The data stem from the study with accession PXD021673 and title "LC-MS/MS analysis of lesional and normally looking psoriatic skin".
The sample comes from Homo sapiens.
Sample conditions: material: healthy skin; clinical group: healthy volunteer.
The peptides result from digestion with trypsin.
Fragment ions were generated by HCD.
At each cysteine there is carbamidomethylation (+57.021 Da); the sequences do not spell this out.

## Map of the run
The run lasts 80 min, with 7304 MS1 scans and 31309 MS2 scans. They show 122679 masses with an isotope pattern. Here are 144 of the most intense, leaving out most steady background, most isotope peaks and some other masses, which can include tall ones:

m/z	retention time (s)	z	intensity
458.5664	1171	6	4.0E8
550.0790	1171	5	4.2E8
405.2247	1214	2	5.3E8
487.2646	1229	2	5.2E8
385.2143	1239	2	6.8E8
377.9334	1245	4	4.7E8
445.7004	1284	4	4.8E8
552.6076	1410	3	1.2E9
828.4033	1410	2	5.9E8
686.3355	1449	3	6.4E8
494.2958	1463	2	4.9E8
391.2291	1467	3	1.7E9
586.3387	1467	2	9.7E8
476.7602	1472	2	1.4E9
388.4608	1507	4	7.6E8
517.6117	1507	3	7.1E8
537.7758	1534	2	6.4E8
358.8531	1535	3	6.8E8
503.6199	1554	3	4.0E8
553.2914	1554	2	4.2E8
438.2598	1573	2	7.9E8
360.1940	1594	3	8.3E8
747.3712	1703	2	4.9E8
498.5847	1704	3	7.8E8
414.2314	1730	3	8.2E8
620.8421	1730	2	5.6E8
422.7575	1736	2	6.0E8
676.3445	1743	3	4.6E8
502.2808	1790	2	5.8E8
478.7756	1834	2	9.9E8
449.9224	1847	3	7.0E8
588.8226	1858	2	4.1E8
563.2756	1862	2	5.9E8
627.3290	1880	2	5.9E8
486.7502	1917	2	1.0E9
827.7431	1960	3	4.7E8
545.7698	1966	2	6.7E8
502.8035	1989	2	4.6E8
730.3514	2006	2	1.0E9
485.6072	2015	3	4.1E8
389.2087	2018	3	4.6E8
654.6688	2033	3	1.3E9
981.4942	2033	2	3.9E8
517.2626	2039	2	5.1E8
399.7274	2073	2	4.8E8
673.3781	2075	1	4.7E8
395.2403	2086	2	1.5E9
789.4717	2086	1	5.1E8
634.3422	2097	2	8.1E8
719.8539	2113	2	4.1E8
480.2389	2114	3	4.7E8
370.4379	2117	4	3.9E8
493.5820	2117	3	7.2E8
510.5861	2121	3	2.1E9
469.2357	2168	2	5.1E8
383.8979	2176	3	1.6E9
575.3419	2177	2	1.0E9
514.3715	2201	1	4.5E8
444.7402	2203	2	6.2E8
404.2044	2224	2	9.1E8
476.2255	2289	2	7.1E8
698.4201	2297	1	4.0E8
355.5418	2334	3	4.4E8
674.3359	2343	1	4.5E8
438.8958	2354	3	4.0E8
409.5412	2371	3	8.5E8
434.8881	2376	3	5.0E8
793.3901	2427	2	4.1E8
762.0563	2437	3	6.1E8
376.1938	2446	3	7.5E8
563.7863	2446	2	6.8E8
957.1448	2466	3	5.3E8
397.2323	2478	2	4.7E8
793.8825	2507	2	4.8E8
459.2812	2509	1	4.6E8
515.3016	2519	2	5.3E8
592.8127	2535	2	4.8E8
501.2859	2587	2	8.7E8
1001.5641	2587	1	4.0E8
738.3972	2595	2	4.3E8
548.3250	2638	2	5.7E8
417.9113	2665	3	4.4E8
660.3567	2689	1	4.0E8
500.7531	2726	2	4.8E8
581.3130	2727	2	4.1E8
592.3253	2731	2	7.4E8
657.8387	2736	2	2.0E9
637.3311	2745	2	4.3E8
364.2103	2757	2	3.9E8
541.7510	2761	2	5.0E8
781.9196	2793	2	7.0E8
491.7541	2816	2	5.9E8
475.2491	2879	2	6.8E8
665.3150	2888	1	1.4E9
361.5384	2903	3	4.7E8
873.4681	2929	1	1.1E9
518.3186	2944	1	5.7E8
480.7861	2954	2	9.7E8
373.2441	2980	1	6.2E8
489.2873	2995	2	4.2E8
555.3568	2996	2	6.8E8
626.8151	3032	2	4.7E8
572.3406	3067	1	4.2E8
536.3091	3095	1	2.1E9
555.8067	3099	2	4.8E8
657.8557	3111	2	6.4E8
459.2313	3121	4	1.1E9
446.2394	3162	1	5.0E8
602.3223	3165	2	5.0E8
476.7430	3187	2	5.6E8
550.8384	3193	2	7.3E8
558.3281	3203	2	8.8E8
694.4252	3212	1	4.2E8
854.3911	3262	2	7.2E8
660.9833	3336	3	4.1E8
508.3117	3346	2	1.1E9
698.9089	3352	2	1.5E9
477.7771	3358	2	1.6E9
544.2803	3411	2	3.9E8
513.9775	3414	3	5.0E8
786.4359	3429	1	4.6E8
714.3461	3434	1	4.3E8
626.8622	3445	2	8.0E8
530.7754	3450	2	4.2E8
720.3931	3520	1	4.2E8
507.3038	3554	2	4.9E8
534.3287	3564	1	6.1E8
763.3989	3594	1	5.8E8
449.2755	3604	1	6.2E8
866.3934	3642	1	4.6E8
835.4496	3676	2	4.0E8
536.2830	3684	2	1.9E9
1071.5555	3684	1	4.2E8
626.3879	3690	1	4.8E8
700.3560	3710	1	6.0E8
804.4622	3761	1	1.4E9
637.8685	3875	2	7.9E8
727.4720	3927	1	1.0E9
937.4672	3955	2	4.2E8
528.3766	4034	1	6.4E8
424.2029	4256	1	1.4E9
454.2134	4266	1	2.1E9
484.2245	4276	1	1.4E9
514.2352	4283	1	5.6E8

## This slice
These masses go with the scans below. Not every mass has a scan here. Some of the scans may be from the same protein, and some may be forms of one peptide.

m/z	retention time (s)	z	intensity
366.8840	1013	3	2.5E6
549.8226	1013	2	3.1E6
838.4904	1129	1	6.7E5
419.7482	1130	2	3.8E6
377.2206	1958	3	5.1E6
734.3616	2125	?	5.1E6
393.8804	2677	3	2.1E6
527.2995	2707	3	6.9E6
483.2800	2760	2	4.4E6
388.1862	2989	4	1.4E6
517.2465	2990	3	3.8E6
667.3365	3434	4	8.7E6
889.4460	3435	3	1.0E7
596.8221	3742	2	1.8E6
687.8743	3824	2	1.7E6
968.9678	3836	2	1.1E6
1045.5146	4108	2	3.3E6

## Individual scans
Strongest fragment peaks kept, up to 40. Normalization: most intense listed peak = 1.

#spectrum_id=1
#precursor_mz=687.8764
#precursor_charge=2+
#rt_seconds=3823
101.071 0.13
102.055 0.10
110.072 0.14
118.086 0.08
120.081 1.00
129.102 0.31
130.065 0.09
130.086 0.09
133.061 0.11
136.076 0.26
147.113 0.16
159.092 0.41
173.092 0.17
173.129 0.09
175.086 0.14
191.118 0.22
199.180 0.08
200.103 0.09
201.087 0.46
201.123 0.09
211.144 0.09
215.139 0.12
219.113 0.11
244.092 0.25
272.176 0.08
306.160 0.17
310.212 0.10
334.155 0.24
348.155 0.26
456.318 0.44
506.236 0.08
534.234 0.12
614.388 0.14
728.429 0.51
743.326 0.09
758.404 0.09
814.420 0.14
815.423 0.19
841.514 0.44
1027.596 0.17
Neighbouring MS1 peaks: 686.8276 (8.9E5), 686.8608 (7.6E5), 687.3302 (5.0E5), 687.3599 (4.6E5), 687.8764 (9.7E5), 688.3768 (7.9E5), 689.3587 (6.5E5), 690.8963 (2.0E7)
Assigned peaks: 147.11 y1; 456.32 y4; 614.39 y6; 728.43 y7; 841.51 y8; 1027.60 y9; 201.09 b2; 348.16 b3; 534.23 b4; 129.10 y1-H2O; 130.09 y1-NH3; 173.09 a2; 211.14 internal-PL; 306.16 internal-FW-CO; 310.21 internal-PLV; 334.16 internal-FW; 102.06 Imm-E; 120.08 Imm-F; 159.09 Imm-W
First choice: AEFWINGTPLVK (99%)
Source protein: Serum amyloid P-component (APCS, P02743)

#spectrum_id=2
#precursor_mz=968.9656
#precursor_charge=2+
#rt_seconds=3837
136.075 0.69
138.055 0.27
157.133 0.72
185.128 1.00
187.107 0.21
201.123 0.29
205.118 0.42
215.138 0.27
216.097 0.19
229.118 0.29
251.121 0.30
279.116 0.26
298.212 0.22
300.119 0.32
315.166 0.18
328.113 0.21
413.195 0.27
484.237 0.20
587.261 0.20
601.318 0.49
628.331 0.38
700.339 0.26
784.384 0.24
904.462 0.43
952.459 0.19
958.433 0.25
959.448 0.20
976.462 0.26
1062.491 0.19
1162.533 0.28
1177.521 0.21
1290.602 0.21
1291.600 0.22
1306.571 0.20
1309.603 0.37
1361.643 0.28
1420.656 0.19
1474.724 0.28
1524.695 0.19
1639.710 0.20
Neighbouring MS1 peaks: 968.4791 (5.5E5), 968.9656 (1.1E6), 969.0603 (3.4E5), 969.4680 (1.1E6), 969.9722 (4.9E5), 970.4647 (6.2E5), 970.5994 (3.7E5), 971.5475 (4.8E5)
Assigned peaks: 205.12 y2; 784.38 y7; 1162.53 y10; 1309.60 y11; 1524.70 y13; 1639.71 y14; 185.13 b2; 298.21 b3; 628.33 b6; 1290.60 b11; 1361.64 b12; 1474.72 b13; 187.11 y2-H2O; 1291.60 y11-H2O; 157.13 a2; 201.12 internal-LD-CO; 216.10 internal-SQ; 229.12 internal-LD; 136.08 Imm-Y
First choice: ALLDSQFSYQHAIEESV (99%)
Source protein: Eukaryotic translation initiation factor 3 subunit H (EIF3H, O15372)

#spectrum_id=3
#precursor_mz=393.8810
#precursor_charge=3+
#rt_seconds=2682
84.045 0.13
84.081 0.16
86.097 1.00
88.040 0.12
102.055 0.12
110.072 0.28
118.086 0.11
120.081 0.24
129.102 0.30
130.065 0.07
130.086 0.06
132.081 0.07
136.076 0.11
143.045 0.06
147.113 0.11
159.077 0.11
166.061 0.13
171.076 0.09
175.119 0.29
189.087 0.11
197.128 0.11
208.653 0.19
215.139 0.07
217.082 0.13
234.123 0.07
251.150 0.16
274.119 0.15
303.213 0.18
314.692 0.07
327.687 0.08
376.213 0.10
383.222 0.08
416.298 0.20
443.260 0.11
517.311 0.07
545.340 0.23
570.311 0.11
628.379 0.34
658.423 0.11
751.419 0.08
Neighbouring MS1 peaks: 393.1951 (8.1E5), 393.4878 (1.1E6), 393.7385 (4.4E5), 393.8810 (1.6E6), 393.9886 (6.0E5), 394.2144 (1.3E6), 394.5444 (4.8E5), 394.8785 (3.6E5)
Assigned peaks: 175.12 y1; 303.21 y2; 416.30 y3; 208.65 y3^2; 628.38 y5; 314.69 y5^2; 383.22 y6^2; 88.04 a1; 274.12 a2; 251.15 internal-IH; 84.08 Imm-K-NH3; 86.10 Imm-L/I; 110.07 Imm-H
First choice: DWIHPDLKR (98%)
Source protein: Complement factor I (CFI, P05156)

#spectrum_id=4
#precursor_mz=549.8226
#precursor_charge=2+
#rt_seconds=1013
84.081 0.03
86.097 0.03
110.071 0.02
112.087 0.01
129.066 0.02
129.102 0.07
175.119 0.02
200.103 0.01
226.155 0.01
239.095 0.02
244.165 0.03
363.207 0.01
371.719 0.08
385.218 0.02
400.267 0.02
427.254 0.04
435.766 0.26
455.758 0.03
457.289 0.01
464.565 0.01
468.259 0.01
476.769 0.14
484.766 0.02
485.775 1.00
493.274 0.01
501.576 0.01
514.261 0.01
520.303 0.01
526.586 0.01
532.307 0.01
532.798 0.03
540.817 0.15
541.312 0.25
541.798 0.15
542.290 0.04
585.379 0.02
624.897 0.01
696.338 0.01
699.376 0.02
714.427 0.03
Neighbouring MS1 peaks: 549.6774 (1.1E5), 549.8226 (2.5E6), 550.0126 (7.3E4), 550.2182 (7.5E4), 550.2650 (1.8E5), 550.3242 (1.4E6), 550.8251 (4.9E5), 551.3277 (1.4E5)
Assigned peaks: 400.27 y3; 585.38 y5; 714.43 y6; 435.77 y7^2; 493.27 y8^2; 385.22 b3; 514.26 b4; 699.38 b6; 476.77 b8^2; 129.10 y1-H2O; 427.25 y7-NH3^2; 484.77 y8-NH3^2; 468.26 b8-NH3^2; 540.82 precursor-H2O^2; 541.31 precursor-NH3^2; 84.08 Imm-K-NH3; 86.10 Imm-L/I; 112.09 Imm-R-NH3
First choice: IDREGKPRK (98%)
Source protein: Small ribosomal subunit protein eS12 (RPS12, P25398)

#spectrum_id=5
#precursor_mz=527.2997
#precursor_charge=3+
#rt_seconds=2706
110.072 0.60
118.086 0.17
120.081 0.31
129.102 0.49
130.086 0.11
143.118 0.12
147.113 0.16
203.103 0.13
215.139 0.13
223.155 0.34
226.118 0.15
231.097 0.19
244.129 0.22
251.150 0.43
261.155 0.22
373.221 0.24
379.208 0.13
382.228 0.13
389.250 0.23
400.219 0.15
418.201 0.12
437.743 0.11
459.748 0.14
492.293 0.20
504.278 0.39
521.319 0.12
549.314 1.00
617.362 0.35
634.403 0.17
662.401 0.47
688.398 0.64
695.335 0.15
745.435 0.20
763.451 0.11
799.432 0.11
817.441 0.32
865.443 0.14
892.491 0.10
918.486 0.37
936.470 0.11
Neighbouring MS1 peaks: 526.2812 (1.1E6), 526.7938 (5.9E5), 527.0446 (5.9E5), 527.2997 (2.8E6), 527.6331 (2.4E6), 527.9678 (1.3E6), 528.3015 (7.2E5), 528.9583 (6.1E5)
Assigned peaks: 147.11 y1; 261.16 y2; 389.25 y3; 504.28 y4; 617.36 y5; 688.40 y6; 817.44 y7; 918.49 y8; 459.75 y8^2; 251.15 b2; 379.21 b4; 492.29 b5; 549.31 b6; 662.40 b7; 763.45 b8; 382.23 b8^2; 892.49 b9; 129.10 y1-H2O; 130.09 y1-NH3; 244.13 y2-NH3; 799.43 y7-H2O; 400.22 y7-H2O^2; 745.44 b8-H2O; 373.22 b8-H2O^2; 437.74 b9-H2O^2; 223.16 a2; 521.32 a6; 634.40 a7; 203.10 internal-TE-CO; 215.14 internal-LT; 231.10 internal-TE; 110.07 Imm-H
First choice: HLAGLGLTEAIDKNK (99%)
Source protein: Serpin H1 (SERPINH1, P50454)

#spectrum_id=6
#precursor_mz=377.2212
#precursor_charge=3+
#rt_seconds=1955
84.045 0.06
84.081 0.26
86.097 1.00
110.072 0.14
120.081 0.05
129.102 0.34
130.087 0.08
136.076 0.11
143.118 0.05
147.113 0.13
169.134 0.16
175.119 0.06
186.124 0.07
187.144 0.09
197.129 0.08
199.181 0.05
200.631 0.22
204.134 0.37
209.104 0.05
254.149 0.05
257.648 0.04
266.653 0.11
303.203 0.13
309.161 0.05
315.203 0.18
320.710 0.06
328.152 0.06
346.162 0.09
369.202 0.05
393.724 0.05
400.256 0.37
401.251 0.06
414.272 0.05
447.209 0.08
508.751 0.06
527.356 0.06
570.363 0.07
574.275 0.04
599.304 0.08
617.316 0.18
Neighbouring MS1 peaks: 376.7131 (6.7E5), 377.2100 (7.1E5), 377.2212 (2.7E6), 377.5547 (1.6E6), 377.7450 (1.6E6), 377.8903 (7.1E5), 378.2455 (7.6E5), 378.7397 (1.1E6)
Assigned peaks: 147.11 y1; 204.13 y2; 303.20 y3; 400.26 y4; 200.63 y4^2; 570.36 y6; 209.10 b2; 346.16 b3; 447.21 b4; 617.32 b6; 309.16 b6^2; 129.10 y1-H2O; 130.09 y1-NH3; 186.12 y2-H2O; 328.15 b3-H2O; 599.30 b6-H2O; 169.13 internal-PV-CO; 197.13 internal-PV; 254.15 internal-PVG; 84.08 Imm-K-NH3; 86.10 Imm-L/I; 110.07 Imm-H
First choice: AHHTLGLPVGK (99%)
Source protein: NADH-cytochrome b5 reductase 1 (CYB5R1, Q9UHQ9)

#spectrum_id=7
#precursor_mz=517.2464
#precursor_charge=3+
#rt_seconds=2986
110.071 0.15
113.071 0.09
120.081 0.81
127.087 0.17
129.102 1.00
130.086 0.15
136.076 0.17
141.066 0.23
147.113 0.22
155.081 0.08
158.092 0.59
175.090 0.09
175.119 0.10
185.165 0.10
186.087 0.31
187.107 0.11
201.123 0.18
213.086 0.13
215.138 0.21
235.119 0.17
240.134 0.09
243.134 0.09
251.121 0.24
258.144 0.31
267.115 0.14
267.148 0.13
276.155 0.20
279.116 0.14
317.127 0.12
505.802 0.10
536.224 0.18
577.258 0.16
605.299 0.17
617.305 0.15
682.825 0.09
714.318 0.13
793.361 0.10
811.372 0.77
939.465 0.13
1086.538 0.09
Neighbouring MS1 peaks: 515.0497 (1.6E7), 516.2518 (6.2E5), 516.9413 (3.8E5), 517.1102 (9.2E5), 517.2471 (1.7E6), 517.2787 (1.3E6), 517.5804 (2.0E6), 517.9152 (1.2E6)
Assigned peaks: 147.11 y1; 276.16 y2; 577.26 y4; 714.32 y5; 811.37 y6; 939.47 y7; 1086.54 y8; 617.31 y9^2; 682.83 y10^2; 186.09 b2; 317.13 b3; 129.10 y1-H2O; 130.09 y1-NH3; 258.14 y2-H2O; 793.36 y6-H2O; 158.09 a2; 235.12 internal-PH; 251.12 internal-MF-CO; 279.12 internal-MF; 536.22 internal-PHWD; 110.07 Imm-H; 120.08 Imm-F
First choice: NAMFFKPHWDEK (99%)
Source protein: Serpin H1 (SERPINH1, P50454)

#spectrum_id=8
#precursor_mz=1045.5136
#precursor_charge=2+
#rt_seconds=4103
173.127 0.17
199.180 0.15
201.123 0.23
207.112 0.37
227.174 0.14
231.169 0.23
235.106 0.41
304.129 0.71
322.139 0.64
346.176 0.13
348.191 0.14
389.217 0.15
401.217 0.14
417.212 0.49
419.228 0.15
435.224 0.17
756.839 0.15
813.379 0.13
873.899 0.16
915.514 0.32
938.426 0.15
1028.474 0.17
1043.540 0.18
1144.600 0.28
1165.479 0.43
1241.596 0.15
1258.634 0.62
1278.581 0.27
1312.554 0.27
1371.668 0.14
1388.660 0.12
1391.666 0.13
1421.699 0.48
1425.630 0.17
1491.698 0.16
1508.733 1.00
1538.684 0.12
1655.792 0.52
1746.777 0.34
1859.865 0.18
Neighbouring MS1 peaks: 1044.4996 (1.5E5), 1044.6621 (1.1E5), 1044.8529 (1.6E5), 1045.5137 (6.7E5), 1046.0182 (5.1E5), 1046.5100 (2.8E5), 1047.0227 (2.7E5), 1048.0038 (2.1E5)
Assigned peaks: 231.17 y2; 1043.54 y9; 1144.60 y10; 1258.63 y11; 1421.70 y12; 1508.73 y13; 1655.79 y14; 235.11 b2; 322.14 b3; 435.22 b4; 1388.66 b12; 1746.78 b15; 873.90 b15^2; 1859.87 b16; 1241.60 y11-NH3; 1491.70 y13-NH3; 304.13 b3-H2O; 417.21 b4-H2O; 207.11 a2; 173.13 internal-SL-CO; 199.18 internal-LL-CO; 201.12 internal-SL; 227.17 internal-LL; 348.19 internal-SLF
First choice: AYSLFSYNTQGRDNELLV (99%)
Source protein: Serum amyloid P-component (APCS, P02743)

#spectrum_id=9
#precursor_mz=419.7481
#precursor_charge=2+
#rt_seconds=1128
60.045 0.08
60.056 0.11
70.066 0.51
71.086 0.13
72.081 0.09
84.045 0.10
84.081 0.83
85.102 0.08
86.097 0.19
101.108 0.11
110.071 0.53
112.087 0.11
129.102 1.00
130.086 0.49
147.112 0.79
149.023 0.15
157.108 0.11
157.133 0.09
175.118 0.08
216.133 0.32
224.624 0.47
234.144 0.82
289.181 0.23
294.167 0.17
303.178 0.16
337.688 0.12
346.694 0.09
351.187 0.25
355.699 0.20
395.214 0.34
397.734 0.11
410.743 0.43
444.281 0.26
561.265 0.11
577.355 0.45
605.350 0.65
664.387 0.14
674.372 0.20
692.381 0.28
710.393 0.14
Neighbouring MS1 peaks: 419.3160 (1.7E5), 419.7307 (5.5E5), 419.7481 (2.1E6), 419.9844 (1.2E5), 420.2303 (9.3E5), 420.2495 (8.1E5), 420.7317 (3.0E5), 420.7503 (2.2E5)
Assigned peaks: 147.11 y1; 234.14 y2; 444.28 y4; 294.17 b2; 395.21 b3; 605.35 b5; 303.18 b5^2; 692.38 b6; 346.69 b6^2; 129.10 y1-H2O; 130.09 y1-NH3; 216.13 y2-H2O; 674.37 b6-H2O; 337.69 b6-H2O^2; 577.36 a5; 664.39 a6; 410.74 precursor-H2O^2; 60.05 Imm-S; 70.07 Imm-P; 84.08 Imm-K-NH3; 86.10 Imm-L/I; 101.11 Imm-K; 110.07 Imm-H; 112.09 Imm-R-NH3
First choice: RHTPLSK (95%)
Source protein: Small ubiquitin-related modifier 2 (SUMO2, P61956) (or a close relative)

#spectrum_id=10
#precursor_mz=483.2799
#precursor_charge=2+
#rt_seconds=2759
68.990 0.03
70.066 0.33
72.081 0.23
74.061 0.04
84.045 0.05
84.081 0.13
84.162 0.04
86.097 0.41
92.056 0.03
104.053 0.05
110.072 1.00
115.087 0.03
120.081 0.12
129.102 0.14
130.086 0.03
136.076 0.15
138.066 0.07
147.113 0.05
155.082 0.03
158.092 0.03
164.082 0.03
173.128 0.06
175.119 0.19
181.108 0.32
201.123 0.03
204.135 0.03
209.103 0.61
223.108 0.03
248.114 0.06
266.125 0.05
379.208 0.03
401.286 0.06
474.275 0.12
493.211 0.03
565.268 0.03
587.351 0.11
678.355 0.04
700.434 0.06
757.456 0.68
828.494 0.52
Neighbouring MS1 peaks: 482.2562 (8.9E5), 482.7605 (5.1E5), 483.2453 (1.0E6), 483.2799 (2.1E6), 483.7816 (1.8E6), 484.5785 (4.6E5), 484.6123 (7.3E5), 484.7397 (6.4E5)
Assigned peaks: 175.12 y1; 401.29 y3; 587.35 y5; 700.43 y6; 757.46 y7; 828.49 y8; 209.10 b2; 266.13 b3; 379.21 b4; 565.27 b6; 678.36 b7; 158.09 y1-NH3; 248.11 b3-H2O; 181.11 a2; 474.28 precursor-H2O^2; 84.05 Imm-E-H2O; 86.10 Imm-L/I; 110.07 Imm-H
First choice: HAGLGELLR (99%)
Source protein: Serpin H1 (SERPINH1, P50454)

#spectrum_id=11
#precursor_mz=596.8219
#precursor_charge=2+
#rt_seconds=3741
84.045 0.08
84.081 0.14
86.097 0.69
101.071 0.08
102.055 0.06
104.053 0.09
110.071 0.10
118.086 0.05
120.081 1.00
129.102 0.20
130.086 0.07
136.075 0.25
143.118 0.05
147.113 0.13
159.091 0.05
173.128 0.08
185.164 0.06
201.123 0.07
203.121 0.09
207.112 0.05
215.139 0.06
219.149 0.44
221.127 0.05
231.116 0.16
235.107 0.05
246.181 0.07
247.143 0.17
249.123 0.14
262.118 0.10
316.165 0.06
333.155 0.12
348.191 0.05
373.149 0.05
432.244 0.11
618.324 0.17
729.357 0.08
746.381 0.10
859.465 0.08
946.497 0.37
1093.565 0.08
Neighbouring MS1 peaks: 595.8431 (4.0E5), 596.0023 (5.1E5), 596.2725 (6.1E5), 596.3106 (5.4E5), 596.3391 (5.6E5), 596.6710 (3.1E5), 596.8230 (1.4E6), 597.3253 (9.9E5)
Assigned peaks: 147.11 y1; 246.18 y2; 432.24 y4; 618.32 y5; 746.38 y6; 859.47 y7; 946.50 y8; 1093.57 y9; 247.14 b2; 129.10 y1-H2O; 130.09 y1-NH3; 729.36 y6-NH3; 316.17 b3-H2O; 219.15 a2; 173.13 internal-SL-CO; 201.12 internal-SL; 207.11 internal-FS-CO; 235.11 internal-FS; 348.19 internal-FSL; 373.15 internal-WGE; 84.05 Imm-E-H2O; 84.08 Imm-K-NH3; 86.10 Imm-L/I; 101.07 Imm-Q; 102.06 Imm-E; 120.08 Imm-F; 159.09 Imm-W
First choice: VFSLQWGEVK (99%)
Source protein: Complement factor I (CFI, P05156)

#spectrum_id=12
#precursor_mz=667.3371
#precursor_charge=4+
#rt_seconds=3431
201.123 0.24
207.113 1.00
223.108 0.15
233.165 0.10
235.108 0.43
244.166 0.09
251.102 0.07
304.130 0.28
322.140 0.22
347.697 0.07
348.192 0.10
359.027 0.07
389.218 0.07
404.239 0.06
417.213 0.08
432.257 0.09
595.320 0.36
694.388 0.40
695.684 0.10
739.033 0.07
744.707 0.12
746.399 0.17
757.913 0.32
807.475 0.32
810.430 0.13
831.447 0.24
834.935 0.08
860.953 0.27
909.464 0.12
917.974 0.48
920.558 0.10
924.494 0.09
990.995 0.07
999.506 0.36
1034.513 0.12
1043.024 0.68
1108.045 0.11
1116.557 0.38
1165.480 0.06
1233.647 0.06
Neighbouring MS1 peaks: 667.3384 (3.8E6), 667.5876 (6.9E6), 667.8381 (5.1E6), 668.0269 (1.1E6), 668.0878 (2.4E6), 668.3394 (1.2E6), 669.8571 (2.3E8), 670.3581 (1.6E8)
Relative to scan 8, this peptide measures about 576.31 Da heavier. The peaks in common include scan 8's b2 and b3. Shifted by that mass: that scan's y2 to 807.48 (y6 here).
Assigned peaks: 432.26 y3; 595.32 y4; 694.39 y5; 347.70 y5^2; 807.48 y6; 404.24 y6^2; 920.56 y7; 746.40 y12^2; 810.43 y13^2; 860.95 y14^2; 917.97 y15^2; 999.51 y16^2; 1043.02 y17^2; 695.68 y17^3; 1116.56 y18^2; 744.71 y18^3; 235.11 b2; 322.14 b3; 909.46 y15-NH3^2; 991.00 y16-NH3^2; 1034.51 y17-NH3^2; 1108.05 y18-NH3^2; 304.13 b3-H2O; 417.21 b4-H2O; 207.11 a2; 201.12 internal-SL; 223.11 internal-YS-CO; 251.10 internal-YS; 348.19 internal-SLF
First choice: AYSLFSYNTQGRDNELLVYKER (99%)
Source protein: Serum amyloid P-component (APCS, P02743)

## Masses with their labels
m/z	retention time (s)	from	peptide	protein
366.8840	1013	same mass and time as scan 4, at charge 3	IDREGKPRK	RPS12
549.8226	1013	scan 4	IDREGKPRK	RPS12
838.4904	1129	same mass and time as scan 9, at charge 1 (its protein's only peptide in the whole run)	RHTPLSK	SUMO2 (or a close relative) (rests on one peptide)
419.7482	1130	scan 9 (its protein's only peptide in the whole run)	RHTPLSK	SUMO2 (or a close relative) (rests on one peptide)
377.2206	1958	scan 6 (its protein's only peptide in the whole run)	AHHTLGLPVGK	CYB5R1 (rests on one peptide)
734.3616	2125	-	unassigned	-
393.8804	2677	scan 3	DWIHPDLKR	CFI
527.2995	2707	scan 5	HLAGLGLTEAIDKNK	SERPINH1
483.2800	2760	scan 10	HAGLGELLR	SERPINH1
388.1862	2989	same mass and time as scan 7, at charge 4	NAMFFKPHWDEK	SERPINH1
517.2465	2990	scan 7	NAMFFKPHWDEK	SERPINH1
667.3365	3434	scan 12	AYSLFSYNTQGRDNELLVYKER	APCS
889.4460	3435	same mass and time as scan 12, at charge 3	AYSLFSYNTQGRDNELLVYKER	APCS
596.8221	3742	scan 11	VFSLQWGEVK	CFI
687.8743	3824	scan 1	AEFWINGTPLVK	APCS
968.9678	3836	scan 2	ALLDSQFSYQHAIEESV	EIF3H
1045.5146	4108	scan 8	AYSLFSYNTQGRDNELLV	APCS

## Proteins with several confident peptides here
- Scans 1, 8 and 12: 3 peptides of Serum amyloid P-component (APCS, P02743). These scans cover residues 65-86 and 124-135 of its 223 residues.
- Scans 3 and 11: 2 peptides of Complement factor I (CFI, P05156). These scans cover residues 398-406 and 481-490 of its 583 residues.
- Scans 5, 7 and 10: 3 peptides of Serpin H1 (SERPINH1, P50454). These scans cover residues 108-116, 202-213 and 320-334 of its 418 residues.